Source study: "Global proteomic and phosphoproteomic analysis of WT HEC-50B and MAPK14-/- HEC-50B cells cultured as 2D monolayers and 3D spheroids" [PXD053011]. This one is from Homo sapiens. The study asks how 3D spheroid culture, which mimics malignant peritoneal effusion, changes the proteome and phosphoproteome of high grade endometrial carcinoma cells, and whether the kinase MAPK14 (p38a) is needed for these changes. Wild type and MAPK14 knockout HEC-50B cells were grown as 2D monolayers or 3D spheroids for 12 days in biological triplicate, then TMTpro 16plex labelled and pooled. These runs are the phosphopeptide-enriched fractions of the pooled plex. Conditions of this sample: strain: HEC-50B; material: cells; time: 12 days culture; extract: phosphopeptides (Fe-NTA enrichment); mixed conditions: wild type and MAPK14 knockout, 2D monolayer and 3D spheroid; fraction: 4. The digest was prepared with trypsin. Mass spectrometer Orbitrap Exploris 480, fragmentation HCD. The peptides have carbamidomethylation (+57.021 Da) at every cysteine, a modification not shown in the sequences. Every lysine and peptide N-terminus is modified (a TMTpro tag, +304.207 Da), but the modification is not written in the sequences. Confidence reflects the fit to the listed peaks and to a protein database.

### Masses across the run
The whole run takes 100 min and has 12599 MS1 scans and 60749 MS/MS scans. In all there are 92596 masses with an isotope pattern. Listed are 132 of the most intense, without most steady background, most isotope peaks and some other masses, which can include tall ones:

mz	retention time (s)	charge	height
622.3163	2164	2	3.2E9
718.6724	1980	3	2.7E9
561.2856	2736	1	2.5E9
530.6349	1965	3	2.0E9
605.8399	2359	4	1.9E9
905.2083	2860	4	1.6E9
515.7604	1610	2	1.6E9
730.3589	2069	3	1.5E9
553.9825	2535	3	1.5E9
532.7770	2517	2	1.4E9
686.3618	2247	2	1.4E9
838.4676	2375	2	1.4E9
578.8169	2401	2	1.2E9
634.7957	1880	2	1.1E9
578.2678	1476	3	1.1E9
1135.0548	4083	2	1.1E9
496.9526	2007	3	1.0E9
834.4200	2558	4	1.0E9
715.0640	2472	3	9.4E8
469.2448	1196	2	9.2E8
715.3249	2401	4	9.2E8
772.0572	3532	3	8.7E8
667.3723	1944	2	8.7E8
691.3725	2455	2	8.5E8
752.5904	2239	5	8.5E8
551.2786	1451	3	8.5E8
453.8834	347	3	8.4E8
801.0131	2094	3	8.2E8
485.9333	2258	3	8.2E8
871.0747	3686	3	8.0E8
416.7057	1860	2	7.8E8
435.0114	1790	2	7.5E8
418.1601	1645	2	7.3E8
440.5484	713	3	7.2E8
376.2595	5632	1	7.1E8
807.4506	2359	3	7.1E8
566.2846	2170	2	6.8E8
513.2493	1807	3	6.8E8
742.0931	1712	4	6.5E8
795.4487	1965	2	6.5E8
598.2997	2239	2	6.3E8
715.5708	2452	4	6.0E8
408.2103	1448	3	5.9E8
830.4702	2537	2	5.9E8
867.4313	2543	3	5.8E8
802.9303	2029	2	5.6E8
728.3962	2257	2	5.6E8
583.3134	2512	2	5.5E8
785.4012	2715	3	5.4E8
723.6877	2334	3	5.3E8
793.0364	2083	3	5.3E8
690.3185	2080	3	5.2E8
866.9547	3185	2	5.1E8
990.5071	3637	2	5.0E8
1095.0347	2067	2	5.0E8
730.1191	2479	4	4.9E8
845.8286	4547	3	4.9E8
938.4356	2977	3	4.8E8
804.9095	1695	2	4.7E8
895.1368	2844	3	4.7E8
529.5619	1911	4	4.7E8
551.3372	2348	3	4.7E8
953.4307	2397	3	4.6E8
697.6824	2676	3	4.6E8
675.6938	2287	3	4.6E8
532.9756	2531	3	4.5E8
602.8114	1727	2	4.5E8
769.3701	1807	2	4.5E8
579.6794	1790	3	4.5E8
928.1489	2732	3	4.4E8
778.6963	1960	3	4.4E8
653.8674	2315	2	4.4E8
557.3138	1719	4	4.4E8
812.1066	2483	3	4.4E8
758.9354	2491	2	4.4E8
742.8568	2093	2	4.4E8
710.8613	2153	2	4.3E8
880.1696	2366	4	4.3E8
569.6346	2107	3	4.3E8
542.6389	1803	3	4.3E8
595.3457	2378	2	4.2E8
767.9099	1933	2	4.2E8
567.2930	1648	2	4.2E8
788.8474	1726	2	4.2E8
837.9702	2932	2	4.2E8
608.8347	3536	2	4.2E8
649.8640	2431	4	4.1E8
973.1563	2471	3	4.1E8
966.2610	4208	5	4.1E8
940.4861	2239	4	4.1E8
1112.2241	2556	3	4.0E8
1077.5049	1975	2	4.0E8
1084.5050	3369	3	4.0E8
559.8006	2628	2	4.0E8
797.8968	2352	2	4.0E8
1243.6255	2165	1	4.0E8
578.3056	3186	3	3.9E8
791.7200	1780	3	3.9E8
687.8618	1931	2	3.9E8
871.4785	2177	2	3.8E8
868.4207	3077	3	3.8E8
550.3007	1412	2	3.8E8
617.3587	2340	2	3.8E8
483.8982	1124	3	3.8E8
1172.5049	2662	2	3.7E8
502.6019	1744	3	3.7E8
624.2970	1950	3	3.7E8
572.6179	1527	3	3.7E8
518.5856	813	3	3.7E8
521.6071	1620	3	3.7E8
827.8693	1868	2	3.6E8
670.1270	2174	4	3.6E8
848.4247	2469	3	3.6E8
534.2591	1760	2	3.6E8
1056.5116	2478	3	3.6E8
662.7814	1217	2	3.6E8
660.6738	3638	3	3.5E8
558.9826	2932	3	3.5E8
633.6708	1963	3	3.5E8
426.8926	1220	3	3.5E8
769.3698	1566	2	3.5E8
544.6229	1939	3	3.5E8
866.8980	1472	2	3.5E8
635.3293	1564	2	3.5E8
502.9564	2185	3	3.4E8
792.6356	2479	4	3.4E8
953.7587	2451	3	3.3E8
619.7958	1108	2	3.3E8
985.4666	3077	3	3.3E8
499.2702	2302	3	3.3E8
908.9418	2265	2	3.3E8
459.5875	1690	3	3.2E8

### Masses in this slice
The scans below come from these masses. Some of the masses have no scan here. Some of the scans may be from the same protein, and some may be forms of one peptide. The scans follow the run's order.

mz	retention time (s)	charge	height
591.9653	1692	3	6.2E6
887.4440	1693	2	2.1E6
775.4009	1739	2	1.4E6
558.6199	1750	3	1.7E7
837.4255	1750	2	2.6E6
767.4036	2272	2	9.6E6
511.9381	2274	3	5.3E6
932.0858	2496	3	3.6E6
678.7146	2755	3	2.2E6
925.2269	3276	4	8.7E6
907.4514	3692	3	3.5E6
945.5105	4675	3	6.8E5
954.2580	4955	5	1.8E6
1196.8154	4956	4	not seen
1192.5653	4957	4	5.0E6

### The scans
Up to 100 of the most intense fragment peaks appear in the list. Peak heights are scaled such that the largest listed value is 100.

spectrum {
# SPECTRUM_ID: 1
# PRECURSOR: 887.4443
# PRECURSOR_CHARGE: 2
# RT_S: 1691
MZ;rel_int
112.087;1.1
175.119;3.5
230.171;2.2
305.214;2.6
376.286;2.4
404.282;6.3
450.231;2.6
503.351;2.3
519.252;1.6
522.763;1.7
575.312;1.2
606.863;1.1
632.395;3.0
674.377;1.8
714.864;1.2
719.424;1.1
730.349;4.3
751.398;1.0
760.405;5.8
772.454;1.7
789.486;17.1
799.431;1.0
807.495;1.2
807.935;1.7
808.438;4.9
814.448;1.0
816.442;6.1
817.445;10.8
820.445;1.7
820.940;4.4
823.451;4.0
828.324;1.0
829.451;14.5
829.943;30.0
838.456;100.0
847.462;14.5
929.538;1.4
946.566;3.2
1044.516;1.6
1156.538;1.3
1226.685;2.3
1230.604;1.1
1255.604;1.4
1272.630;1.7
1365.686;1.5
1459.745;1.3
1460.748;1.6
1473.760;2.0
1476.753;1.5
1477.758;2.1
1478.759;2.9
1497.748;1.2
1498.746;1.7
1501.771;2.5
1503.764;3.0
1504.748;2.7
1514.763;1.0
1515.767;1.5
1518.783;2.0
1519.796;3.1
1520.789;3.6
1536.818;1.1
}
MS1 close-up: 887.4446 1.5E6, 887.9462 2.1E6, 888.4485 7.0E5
Match: VVESARPNS(+79.97)TSSR
Probability correct: 0.95
Alternative assignments: nothing close
Fragment ions: 112.09: R-NH3 immonium, 175.12: y(1), 305.21: tag ion, 376.29: a(1), 404.28: b(1), 450.23: y(4), 503.35: b(2), 519.25: y(5)-H3PO4, 522.76: y(10)-H3PO4 2+, 632.40: b(3), 719.42: b(4), 730.35: y(7)-H3PO4, 751.40: b(12)-H3PO4 2+, 772.45: b(5)-H2O, 828.32: y(7), 838.46: precursor-H3PO4 2+, 929.54: b(6)-NH3, 946.57: b(6), 1044.52: y(10)-H3PO4, 1226.69: b(9)-H3PO4, 1272.63: y(12)-H3PO4

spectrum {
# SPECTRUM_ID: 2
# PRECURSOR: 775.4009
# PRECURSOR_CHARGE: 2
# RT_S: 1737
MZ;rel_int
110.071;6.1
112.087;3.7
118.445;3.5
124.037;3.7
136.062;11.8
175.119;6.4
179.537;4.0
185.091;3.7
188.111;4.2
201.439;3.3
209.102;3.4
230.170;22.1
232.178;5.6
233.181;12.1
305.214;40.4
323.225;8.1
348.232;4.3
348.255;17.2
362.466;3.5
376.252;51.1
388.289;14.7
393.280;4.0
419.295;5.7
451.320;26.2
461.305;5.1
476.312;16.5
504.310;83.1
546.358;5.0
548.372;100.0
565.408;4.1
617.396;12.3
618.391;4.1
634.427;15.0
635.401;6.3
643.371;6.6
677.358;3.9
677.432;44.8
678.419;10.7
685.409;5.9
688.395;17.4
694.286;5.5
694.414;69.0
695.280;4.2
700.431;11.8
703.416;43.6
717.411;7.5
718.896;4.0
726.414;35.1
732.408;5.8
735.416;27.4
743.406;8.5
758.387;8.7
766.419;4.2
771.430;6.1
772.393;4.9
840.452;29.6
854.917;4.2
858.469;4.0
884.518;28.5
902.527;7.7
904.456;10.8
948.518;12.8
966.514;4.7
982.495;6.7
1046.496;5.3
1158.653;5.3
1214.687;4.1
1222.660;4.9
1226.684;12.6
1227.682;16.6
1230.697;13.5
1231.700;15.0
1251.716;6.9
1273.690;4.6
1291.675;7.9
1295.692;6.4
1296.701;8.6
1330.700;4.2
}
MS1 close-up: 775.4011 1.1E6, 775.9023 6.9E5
Match: AQPSM(+15.99)S(+79.97)PK
Probability correct: 0.95
Alternative assignments: nothing close
Fragment ions: 305.21: tag ion, 348.26: a(1), 376.25: b(1), 451.32: y(1), 476.31: a(2), 504.31: b(2), 548.37: y(2), 617.40: y(3)-H3PO4, 688.40: b(4), 726.41: precursor-H3PO4 2+, 743.41: precursor-CH4SO 2+, 771.43: b(5)-CH4SO, 904.46: b(6)-H3PO4, 948.52: y(6)-H3PO4, 982.50: y(6)-CH4SO, 1046.50: y(6)

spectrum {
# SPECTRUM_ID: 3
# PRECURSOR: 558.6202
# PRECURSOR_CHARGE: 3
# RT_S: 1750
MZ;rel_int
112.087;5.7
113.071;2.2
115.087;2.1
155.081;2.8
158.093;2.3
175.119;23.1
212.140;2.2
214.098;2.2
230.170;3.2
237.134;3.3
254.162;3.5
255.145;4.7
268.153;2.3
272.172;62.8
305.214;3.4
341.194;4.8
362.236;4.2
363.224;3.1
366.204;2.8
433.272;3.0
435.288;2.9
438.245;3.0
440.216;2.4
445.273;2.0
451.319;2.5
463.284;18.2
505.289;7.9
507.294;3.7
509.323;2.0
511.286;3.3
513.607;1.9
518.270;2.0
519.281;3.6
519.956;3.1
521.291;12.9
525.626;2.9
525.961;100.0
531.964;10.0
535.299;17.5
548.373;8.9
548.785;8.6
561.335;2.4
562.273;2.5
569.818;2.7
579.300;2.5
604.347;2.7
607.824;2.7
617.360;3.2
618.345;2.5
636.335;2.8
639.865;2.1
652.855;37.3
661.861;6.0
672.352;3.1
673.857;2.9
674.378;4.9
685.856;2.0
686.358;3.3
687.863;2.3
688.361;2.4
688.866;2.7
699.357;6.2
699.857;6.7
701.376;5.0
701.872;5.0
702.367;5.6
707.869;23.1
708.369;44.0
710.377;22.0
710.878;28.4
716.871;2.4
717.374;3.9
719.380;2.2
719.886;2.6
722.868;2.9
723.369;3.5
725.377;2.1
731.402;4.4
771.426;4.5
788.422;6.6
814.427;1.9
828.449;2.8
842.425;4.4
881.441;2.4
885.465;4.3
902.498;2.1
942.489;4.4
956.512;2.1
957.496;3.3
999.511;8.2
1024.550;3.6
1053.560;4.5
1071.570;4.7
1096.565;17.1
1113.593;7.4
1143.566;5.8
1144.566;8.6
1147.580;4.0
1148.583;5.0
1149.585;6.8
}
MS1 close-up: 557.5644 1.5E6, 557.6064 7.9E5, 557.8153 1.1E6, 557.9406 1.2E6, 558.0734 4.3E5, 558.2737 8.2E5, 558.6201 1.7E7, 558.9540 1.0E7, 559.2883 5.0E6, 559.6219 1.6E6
Match: GTPGGGGPRPPS(+79.97)PR
Probability correct: 0.99
Alternative assignments: nothing close
Fragment ions: 112.09: R-NH3 immonium, 155.08: PG internal, 158.09: y(1)-NH3, 175.12: y(1), 254.16: y(2)-H2O, 255.15: y(2)-NH3, 268.15: y(5)-H3PO4 2+, 272.17: y(2), 305.21: tag ion, 341.19: y(3)-H3PO4, 362.24: b(1), 435.29: a(2), 438.25: y(4)-H3PO4, 445.27: b(2)-H2O, 463.28: b(2), 521.29: b(9) 2+, 525.96: precursor-H3PO4 3+, 535.30: y(5)-H3PO4, 569.82: b(10) 2+, 607.82: y(13)-H3PO4 2+, 617.36: b(4), 618.35: b(11) 2+, 652.86: b(12)-H3PO4 2+, 674.38: b(5), 701.38: b(13)-H3PO4 2+, 701.87: b(13)-H3PO4 2+ isotope, 702.37: b(13)-H3PO4 2+ 2nd isotope, 731.40: b(6), 788.42: b(7), 902.50: y(9)-H3PO4, 1024.55: b(9)-NH3, 1113.59: y(12)-H3PO4

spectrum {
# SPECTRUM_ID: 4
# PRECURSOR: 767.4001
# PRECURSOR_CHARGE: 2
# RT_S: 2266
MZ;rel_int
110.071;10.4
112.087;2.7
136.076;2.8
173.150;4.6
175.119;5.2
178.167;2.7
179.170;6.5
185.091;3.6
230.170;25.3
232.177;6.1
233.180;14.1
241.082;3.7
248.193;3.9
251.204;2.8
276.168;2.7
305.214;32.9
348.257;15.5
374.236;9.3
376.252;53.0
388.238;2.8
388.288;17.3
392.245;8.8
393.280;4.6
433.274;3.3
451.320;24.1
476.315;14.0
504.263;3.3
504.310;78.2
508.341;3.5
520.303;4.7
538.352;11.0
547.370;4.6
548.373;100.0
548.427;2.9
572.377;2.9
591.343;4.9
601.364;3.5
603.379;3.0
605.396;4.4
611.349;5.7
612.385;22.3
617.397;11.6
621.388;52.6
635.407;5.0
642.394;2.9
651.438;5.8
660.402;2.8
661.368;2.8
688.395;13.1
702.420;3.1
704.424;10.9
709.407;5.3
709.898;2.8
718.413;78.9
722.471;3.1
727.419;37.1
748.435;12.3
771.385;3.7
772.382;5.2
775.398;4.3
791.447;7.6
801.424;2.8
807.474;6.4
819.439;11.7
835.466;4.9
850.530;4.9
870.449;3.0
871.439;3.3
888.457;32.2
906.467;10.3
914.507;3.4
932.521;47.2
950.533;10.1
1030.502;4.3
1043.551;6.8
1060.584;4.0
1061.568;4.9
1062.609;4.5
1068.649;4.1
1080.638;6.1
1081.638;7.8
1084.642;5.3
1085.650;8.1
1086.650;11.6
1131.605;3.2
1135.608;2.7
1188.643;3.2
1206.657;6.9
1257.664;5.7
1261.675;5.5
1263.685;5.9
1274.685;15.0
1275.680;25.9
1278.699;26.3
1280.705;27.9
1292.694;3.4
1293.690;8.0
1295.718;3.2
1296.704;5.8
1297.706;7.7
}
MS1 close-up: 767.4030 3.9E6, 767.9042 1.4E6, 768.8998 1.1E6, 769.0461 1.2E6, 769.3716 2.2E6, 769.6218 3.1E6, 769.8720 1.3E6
Compared with scan 2, the neutral mass is about 16.00 Da lighter. Recurring here: that scan's b(1), b(2), b(4), y(1) and y(2). Moved by the same mass: scan 2's y(6) to 1030.50.
Match: AQPSMS(+79.97)PK
Probability correct: 0.99
Alternative assignments: nothing close
Fragment ions: 185.09: PS internal, 305.21: tag ion, 348.26: a(1), 376.25: b(1), 451.32: y(1), 476.32: a(2), 504.31: b(2), 548.37: y(2), 601.36: b(3), 617.40: y(3)-H3PO4, 660.40: a(4), 688.40: b(4), 718.41: precursor-H3PO4 2+, 748.44: y(4)-H3PO4, 801.42: b(5)-H2O, 819.44: b(5), 835.47: y(5)-H3PO4, 888.46: b(6)-H3PO4, 932.52: y(6)-H3PO4, 1030.50: y(6), 1060.58: y(7)-H3PO4

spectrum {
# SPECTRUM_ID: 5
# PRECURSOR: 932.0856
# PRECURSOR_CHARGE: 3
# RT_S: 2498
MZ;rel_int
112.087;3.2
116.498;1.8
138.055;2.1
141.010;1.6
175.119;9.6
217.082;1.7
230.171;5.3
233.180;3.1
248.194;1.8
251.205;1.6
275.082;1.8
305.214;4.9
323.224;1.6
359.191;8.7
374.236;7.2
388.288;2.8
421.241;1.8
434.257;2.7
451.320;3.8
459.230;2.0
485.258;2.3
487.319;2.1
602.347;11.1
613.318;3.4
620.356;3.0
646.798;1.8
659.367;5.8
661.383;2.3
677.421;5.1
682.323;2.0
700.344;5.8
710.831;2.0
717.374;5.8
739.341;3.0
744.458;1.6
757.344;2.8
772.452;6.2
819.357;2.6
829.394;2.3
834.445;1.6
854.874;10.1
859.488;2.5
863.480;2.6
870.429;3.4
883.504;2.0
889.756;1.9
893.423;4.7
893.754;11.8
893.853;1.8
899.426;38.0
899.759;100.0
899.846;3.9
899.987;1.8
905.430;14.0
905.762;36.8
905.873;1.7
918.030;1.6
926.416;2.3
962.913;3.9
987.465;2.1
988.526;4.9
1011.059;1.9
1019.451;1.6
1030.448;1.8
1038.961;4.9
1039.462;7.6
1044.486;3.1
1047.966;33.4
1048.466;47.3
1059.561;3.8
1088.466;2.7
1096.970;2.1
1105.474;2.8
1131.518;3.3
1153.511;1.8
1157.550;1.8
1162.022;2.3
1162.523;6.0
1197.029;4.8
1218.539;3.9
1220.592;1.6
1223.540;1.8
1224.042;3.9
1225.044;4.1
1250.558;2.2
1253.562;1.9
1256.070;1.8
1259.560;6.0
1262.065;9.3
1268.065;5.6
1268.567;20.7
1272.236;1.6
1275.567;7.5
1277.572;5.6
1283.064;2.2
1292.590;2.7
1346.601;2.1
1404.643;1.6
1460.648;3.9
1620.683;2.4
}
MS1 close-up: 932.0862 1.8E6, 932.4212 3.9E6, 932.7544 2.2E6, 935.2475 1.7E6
Match: S(+79.97)LDGLSEACGGAGSSGSAESGAGGGRR
Probability correct: 0.99
Alternative assignments: nothing close
Fragment ions: 112.09: R-NH3 immonium, 175.12: y(1), 275.08: CGG internal, 305.21: tag ion, 359.19: y(8) 2+, 459.23: y(10) 2+, 485.26: y(5)-NH3, 487.32: b(2)-H3PO4, 602.35: b(3)-H3PO4, 613.32: y(7)-NH3, 646.80: y(15) 2+, 659.37: b(4)-H3PO4, 682.32: y(16) 2+, 700.34: y(8)-NH3, 710.83: y(17) 2+, 717.37: y(8), 739.34: y(18) 2+, 757.34: b(4), 772.45: b(5)-H3PO4, 819.36: y(19) 2+, 829.39: y(9)-NH3, 854.87: y(20) 2+, 859.49: b(6)-H3PO4, 870.43: b(5), 899.43: precursor-H3PO4 3+, 899.76: precursor-H3PO4 3+ isotope, 926.42: precursor-NH3 3+, 962.91: y(22) 2+, 987.47: y(11)-NH3, 988.53: b(7)-H3PO4, 1019.45: y(23) 2+, 1038.96: y(24)-H2O 2+, 1039.46: y(24)-NH3 2+, 1044.49: y(12)-NH3, 1047.97: y(24) 2+, 1048.47: y(24) 2+ isotope, 1059.56: b(8)-H3PO4, 1096.97: y(25)-NH3 2+, 1105.47: y(25) 2+, 1131.52: y(13)-NH3, 1153.51: y(26)-NH3 2+, 1157.55: b(8), 1162.02: y(26) 2+, 1162.52: y(26) 2+ isotope, 1218.54: y(14)-NH3, 1275.57: y(15)-NH3, 1292.59: y(15), 1346.60: y(16)-NH3, 1460.65: y(18)-NH3, 1620.68: y(19)-NH3

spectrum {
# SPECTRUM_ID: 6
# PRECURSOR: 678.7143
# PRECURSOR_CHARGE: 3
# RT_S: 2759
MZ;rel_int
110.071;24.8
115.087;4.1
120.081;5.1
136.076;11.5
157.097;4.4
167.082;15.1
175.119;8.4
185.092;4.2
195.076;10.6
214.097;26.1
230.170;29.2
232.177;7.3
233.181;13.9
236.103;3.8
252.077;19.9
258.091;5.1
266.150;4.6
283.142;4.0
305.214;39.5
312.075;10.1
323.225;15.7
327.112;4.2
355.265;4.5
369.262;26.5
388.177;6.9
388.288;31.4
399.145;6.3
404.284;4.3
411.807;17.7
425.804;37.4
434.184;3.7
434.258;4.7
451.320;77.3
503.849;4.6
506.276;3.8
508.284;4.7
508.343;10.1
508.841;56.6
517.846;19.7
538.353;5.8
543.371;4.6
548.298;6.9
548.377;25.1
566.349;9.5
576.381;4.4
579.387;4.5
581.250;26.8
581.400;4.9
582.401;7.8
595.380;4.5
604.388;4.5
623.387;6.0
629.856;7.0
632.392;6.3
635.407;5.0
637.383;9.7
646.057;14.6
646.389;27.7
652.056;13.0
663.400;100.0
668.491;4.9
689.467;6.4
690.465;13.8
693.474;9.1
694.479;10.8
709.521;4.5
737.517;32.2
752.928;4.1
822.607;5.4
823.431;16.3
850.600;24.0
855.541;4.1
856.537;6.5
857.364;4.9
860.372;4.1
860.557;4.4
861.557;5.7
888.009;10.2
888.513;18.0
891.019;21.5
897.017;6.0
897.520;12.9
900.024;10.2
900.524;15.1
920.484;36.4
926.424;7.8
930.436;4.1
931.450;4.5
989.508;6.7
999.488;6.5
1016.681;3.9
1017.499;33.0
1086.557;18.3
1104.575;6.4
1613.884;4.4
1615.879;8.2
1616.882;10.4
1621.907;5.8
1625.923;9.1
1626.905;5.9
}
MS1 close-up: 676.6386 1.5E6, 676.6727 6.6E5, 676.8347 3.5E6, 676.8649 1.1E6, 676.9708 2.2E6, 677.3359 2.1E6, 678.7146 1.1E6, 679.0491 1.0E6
Match: KLPS(+79.97)PCPDK
Probability correct: 0.99
Alternative assignments: nothing close
Fragment ions: 305.21: tag ion, 369.26: b(1) 2+, 425.80: b(2) 2+, 451.32: y(1), 508.84: b(4)-H3PO4 2+, 566.35: y(2), 637.38: b(6)-H3PO4 2+, 646.06: precursor-H3PO4 3+, 646.39: precursor-H3PO4 3+ isotope, 663.40: y(3), 709.52: a(1), 737.52: b(1), 822.61: a(2), 823.43: y(4), 850.60: b(2), 920.48: y(5), 989.51: y(6)-H3PO4, 1016.68: b(4)-H3PO4, 1086.56: y(7)-H3PO4

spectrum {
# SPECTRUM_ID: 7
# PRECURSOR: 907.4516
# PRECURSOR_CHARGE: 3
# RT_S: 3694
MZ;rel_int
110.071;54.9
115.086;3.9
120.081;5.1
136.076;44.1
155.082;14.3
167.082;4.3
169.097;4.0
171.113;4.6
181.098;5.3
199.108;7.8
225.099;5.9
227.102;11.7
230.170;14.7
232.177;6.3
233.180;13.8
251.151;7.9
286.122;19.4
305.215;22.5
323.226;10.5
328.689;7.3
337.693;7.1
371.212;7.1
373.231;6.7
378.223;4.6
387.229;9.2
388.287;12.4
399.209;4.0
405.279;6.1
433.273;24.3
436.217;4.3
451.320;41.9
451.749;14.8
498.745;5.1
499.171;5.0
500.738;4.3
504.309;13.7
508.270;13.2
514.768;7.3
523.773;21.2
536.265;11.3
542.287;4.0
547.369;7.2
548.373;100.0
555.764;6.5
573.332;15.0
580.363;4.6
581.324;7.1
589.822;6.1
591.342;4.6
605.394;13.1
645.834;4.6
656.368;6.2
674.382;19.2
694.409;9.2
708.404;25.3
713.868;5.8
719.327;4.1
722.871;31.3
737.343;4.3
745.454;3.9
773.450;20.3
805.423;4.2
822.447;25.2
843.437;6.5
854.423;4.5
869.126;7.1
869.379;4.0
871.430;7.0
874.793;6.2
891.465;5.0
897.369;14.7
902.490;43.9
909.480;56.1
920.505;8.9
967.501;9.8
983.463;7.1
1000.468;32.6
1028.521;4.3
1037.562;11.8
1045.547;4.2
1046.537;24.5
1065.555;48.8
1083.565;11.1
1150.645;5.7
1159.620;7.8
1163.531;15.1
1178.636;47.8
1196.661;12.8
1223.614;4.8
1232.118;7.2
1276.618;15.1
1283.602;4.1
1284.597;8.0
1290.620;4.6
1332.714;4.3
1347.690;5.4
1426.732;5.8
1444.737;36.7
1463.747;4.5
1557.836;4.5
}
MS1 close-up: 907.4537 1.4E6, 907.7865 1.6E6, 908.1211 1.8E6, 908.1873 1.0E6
Match: QAST(+79.97)VEYLPGMLHSNCPK
Probability correct: 0.70
Alternative assignments: QAS(+79.97)TVEYLPGMLHSNCPK (0.30)
These differ only in where the modification sits.
Fragment ions, assuming the first: 110.07: H immonium, 136.08: Y immonium, 155.08: PG internal, 225.10: HS internal, 251.15: LH internal, 286.12: PGM internal, 305.22: tag ion, 399.21: LPGM internal, 405.28: a(1), 433.27: b(1), 451.32: y(1), 499.17: HSNC internal, 504.31: b(2), 514.77: y(6)-H2O 2+, 523.77: y(6) 2+, 536.27: PGMLH internal, 548.37: y(2), 573.33: b(3)-H2O, 591.34: b(3), 645.83: y(8) 2+, 674.38: b(4)-H3PO4, 708.40: y(3), 713.87: y(10)-H2O 2+, 722.87: y(10) 2+, 773.45: b(5)-H3PO4, 805.42: y(4)-NH3, 822.45: y(4), 871.43: b(5), 874.79: precursor-H3PO4 3+, 891.47: y(5)-H2O, 902.49: b(6)-H3PO4, 909.48: y(5), 1000.47: b(6), 1028.52: y(6)-H2O, 1046.54: y(6), 1065.56: b(7)-H3PO4, 1159.62: y(7), 1163.53: b(7), 1178.64: b(8)-H3PO4, 1276.62: b(8), 1332.71: b(10)-H3PO4, 1347.69: y(9), 1426.73: y(10)-H2O, 1444.74: y(10), 1463.75: b(11)-H3PO4

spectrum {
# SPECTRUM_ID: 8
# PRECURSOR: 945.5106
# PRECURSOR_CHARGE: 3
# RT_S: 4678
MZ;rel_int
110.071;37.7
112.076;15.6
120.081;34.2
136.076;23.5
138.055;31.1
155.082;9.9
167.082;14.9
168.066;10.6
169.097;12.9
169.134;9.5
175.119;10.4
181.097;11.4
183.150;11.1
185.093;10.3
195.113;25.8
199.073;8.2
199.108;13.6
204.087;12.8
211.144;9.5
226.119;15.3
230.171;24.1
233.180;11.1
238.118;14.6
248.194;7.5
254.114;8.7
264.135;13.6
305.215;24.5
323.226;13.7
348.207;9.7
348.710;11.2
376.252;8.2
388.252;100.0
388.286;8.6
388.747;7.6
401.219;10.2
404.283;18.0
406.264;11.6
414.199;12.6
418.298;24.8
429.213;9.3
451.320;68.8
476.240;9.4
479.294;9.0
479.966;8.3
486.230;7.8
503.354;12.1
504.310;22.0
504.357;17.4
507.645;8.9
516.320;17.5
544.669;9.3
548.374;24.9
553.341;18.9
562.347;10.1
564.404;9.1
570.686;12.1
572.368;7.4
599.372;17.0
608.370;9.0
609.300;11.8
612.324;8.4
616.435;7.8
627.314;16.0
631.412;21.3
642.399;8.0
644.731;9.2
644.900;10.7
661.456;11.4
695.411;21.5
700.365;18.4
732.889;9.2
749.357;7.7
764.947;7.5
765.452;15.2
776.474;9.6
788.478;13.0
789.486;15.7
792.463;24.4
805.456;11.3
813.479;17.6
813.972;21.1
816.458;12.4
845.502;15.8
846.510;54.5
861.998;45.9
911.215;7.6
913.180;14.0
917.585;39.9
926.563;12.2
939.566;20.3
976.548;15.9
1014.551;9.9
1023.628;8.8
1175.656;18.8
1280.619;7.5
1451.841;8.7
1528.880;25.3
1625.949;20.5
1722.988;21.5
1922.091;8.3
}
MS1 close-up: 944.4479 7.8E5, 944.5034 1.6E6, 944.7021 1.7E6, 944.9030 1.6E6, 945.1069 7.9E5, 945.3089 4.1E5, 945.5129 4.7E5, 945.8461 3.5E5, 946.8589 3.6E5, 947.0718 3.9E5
Match: T(+79.97)PPSFPTPPPWLKPGELER
Probability correct: 0.85
Alternative assignments: other (0.15)
Fragment ions: 120.08: F immonium, 175.12: y(1), 305.22: tag ion, 486.23: b(1), 700.37: y(6), 749.36: b(4)-H2O, 764.95: y(10) 2+, 813.48: y(11) 2+, 816.46: b(5)-H3PO4, 862.00: y(12) 2+, 1014.55: b(7)-H3PO4, 1528.88: y(10), 1625.95: y(11), 1722.99: y(12)

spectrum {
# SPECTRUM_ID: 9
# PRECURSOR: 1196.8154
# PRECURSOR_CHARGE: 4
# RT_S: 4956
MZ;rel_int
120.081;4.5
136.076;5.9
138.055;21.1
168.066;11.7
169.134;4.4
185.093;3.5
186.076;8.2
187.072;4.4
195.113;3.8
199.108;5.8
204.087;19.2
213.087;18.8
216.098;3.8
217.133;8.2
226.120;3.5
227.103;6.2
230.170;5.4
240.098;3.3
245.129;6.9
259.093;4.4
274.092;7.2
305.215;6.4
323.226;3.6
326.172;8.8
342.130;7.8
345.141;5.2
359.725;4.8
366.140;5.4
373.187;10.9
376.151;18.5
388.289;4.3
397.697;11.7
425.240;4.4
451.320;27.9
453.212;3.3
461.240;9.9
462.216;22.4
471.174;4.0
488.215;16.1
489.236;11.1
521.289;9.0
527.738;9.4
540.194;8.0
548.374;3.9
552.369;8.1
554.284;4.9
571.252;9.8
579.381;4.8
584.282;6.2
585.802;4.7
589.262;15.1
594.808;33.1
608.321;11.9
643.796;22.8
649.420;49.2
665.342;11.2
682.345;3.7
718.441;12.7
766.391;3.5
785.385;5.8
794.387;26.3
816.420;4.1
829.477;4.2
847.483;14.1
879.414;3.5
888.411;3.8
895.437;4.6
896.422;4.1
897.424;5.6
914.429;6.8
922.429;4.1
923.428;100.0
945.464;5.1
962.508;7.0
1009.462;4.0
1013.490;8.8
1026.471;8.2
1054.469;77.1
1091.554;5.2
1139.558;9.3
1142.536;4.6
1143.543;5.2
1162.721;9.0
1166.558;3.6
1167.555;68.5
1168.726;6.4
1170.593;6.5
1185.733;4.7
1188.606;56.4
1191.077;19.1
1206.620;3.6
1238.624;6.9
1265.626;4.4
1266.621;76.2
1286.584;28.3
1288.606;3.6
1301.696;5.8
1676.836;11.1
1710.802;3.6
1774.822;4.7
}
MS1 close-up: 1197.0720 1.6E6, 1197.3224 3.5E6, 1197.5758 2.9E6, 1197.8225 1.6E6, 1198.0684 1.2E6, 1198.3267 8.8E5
Match: SESGEEMLVPFQDTP(+15.99)VEVEQNTELPDYLPEDES(+79.97)PTK isolated at M+1
Probability correct: 0.60
Alternative assignments: SESGEEMLVP(+15.99)FQDTPVEVEQNTELPDYLPEDES(+79.97)PTK isolated at M+1 (0.30)
These differ only in where the modification sits.
Fragment ions, assuming the first: 120.08: F immonium, 136.08: Y immonium, 185.09: PD-CO internal, 187.07: GE internal, 199.11: PT internal, 213.09: PD internal, 216.10: NT internal, 217.13: PF-CO internal, 227.10: PE internal, 245.13: PF internal, 259.09: EE internal, 305.22: tag ion, 326.17: LPD internal, 342.13: PED internal, 345.14: QDT internal, 359.73: y(4)-H3PO4 2+, 373.19: PFQ internal, 376.15: PDY internal, 451.32: y(1), 471.17: PEDE internal, 488.22: PFQD internal, 489.24: LPDY internal, 521.29: b(2), 552.37: y(2), 589.26: PFQDT internal, 594.81: y(8)-H3PO4 2+, 608.32: b(3), 643.80: y(8) 2+, 649.42: y(3), 665.34: b(4), 718.44: y(4)-H3PO4, 766.39: a(5), 794.39: b(5), 816.42: y(4), 847.48: y(5)-H3PO4, 895.44: a(6), 923.43: b(6), 945.46: y(5), 962.51: y(6)-H3PO4, 1026.47: a(7), 1054.47: b(7), 1091.55: y(7)-H3PO4, 1139.56: a(8), 1167.56: b(8), 1188.61: y(8)-H3PO4, 1238.62: a(9), 1266.62: b(9), 1286.58: y(8), 1301.70: y(9)-H3PO4, 1676.84: y(12)-H3PO4, 1774.82: y(12)

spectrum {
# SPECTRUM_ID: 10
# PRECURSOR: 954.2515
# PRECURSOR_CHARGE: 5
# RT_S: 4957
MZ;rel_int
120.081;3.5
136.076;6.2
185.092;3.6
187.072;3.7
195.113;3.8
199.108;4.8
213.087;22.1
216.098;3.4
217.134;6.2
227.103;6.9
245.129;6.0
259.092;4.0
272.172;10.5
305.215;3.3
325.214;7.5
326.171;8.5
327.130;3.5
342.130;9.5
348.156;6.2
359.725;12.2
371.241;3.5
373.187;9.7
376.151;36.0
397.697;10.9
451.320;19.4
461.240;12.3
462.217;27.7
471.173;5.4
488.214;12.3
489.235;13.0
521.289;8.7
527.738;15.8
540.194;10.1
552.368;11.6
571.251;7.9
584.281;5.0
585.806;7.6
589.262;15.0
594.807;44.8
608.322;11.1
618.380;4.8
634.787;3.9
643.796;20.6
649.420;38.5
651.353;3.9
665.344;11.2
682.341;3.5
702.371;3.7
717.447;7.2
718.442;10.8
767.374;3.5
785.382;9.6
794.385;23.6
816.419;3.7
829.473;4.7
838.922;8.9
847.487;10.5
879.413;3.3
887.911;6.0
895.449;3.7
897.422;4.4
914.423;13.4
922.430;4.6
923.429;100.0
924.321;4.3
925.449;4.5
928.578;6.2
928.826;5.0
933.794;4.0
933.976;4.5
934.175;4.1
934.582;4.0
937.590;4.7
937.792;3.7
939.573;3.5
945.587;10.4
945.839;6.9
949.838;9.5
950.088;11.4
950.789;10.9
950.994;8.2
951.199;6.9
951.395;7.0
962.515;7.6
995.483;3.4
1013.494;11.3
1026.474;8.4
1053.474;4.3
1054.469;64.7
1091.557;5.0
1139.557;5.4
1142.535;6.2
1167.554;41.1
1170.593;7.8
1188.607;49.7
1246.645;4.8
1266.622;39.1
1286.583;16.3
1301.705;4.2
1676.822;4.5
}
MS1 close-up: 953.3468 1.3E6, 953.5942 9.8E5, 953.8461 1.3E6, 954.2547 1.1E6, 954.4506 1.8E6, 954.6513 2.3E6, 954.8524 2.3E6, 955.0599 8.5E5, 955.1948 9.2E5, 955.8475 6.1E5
Match: SESGEEMLVPFQDTPVEVEQNTELPDYLPEDES(+79.97)PTK
Probability correct: 0.99
Alternative assignments: nothing close
Fragment ions: 120.08: F immonium, 136.08: Y immonium, 185.09: PD-CO internal, 187.07: GE internal, 199.11: TP internal, 213.09: PD internal, 216.10: NT internal, 217.13: PF-CO internal, 227.10: PE internal, 245.13: PF internal, 259.09: EE internal, 305.22: tag ion, 325.21: y(3) 2+, 326.17: PVE internal, 342.13: PED internal, 359.73: y(4)-H3PO4 2+, 373.19: PFQ internal, 376.15: PDY internal, 451.32: y(1), 471.17: PEDE internal, 488.21: PFQD internal, 489.24: LPDY internal, 521.29: b(2), 552.37: y(2), 589.26: PFQDT internal, 594.81: y(8)-H3PO4 2+, 608.32: b(3), 634.79: y(8)-H2O 2+, 643.80: y(8) 2+, 649.42: y(3), 651.35: y(9)-H3PO4 2+, 665.34: b(4), 682.34: PVEVEQ internal, 718.44: y(4)-H3PO4, 794.39: b(5), 816.42: y(4), 838.92: y(12)-H3PO4 2+, 847.49: y(5)-H3PO4, 887.91: y(12) 2+, 923.43: b(6), 962.52: y(6)-H3PO4, 1026.47: a(7), 1054.47: b(7), 1091.56: y(7)-H3PO4, 1139.56: a(8), 1167.55: b(8), 1188.61: y(8)-H3PO4, 1266.62: b(9), 1286.58: y(8), 1676.82: y(12)-H3PO4

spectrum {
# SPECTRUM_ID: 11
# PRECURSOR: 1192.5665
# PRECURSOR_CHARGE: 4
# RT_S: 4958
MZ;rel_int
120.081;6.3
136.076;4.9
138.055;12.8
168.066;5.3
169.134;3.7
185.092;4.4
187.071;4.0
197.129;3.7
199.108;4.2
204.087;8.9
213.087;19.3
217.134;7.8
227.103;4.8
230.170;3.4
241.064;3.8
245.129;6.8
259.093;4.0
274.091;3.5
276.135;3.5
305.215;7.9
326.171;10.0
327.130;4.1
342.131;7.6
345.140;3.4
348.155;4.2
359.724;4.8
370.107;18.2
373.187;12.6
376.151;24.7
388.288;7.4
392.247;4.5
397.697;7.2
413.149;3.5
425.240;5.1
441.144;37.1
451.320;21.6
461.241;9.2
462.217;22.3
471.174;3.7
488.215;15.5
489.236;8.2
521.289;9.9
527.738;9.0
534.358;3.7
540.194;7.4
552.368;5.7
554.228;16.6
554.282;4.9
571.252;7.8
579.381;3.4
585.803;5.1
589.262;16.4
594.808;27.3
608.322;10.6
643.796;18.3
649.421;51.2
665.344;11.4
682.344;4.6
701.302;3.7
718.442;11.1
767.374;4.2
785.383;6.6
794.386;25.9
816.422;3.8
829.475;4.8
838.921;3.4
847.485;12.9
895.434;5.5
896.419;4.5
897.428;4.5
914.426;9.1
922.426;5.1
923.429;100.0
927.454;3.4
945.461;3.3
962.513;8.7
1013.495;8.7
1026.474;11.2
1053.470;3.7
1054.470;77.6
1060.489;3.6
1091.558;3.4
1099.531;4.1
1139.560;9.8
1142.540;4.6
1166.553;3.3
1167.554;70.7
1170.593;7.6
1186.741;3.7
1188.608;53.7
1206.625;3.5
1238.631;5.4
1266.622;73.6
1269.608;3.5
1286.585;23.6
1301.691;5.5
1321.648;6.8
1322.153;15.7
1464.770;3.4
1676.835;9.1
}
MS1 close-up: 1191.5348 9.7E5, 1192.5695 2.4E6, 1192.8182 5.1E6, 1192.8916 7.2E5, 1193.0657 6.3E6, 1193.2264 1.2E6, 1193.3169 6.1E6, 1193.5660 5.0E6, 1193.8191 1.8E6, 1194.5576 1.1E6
Same neutral mass as scan 10, in a different charge state and at about the same time. The peaks in common include that scan's b(8), b(9), y(1), y(2), y(3), y(4), y(8) and y(8) 2+.
Match: SESGEEMLVPFQDTPVEVEQNTELPDYLPEDES(+79.97)PTK
Probability correct: 0.99
Alternative assignments: nothing close
Fragment ions: 120.08: F immonium, 136.08: Y immonium, 169.13: VP-CO internal, 185.09: PD-CO internal, 187.07: GE internal, 197.13: VP internal, 199.11: TP internal, 213.09: PD internal, 217.13: PF-CO internal, 227.10: PE internal, 245.13: PF internal, 259.09: EE internal, 276.14: FQ internal, 305.22: tag ion, 326.17: PVE internal, 327.13: QDT-H2O internal, 342.13: PED internal, 345.14: QDT internal, 359.72: y(4)-H3PO4 2+, 373.19: PFQ internal, 376.15: PDY internal, 392.25: b(1), 425.24: PVEV internal, 451.32: y(1), 471.17: PEDE internal, 488.22: PFQD internal, 489.24: LPDY internal, 521.29: b(2), 534.36: y(2)-H2O, 552.37: y(2), 554.28: PVEVE internal, 589.26: PFQDT internal, 594.81: y(8)-H3PO4 2+, 608.32: b(3), 643.80: y(8) 2+, 649.42: y(3), 665.34: b(4), 682.34: PVEVEQ internal, 718.44: y(4)-H3PO4, 794.39: b(5), 816.42: y(4), 838.92: y(12)-H3PO4 2+, 847.49: y(5)-H3PO4, 895.43: a(6), 923.43: b(6), 927.45: y(5)-H2O, 945.46: y(5), 962.51: y(6)-H3PO4, 1026.47: a(7), 1054.47: b(7), 1060.49: y(6), 1091.56: y(7)-H3PO4, 1139.56: a(8), 1167.55: b(8), 1188.61: y(8)-H3PO4, 1238.63: a(9), 1266.62: b(9), 1286.59: y(8), 1301.69: y(9)-H3PO4, 1676.84: y(12)-H3PO4

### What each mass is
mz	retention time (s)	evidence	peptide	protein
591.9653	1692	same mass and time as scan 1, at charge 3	VVESARPNS(+79.97)TSSR	AUTS2
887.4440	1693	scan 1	VVESARPNS(+79.97)TSSR	AUTS2
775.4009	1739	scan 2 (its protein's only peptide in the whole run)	AQPSM(+15.99)S(+79.97)PK	ZNF622 (rests on one peptide)
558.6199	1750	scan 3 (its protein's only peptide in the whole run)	GTPGGGGPRPPS(+79.97)PR	MPLKIP (rests on one peptide)
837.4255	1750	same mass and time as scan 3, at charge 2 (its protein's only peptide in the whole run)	GTPGGGGPRPPS(+79.97)PR	MPLKIP (rests on one peptide)
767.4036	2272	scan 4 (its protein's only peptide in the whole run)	AQPSMS(+79.97)PK	ZNF622 (rests on one peptide)
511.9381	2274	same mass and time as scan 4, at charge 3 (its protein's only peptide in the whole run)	AQPSMS(+79.97)PK	ZNF622 (rests on one peptide)
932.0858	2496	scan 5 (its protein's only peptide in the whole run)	S(+79.97)LDGLSEACGGAGSSGSAESGAGGGRR	BORCS6 (rests on one peptide)
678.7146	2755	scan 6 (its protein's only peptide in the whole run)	KLPS(+79.97)PCPDK	ESPL1 (rests on one peptide)
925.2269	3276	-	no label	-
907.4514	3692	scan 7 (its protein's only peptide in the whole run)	QAST(+79.97)VEYLPGMLHSNCPK (site uncertain)	SMG8 (rests on one peptide)
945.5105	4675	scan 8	T(+79.97)PPSFPTPPPWLKPGELER	AUTS2
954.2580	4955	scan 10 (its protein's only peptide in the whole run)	SESGEEMLVPFQDTPVEVEQNTELPDYLPEDES(+79.97)PTK	ARMC1 (rests on one peptide)
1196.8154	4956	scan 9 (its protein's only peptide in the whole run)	SESGEEMLVPFQDTP(+15.99)VEVEQNTELPDYLPEDES(+79.97)PTK isolated at M+1 (site uncertain)	ARMC1 (rests on one peptide)
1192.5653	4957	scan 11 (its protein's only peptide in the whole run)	SESGEEMLVPFQDTPVEVEQNTELPDYLPEDES(+79.97)PTK	ARMC1 (rests on one peptide)

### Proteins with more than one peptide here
- Scans 1 and 8: 2 peptides of Autism susceptibility gene 2 protein (AUTS2, Q8WXX7). These scans cover residues 799-817 and 948-960 of its 1259 residues.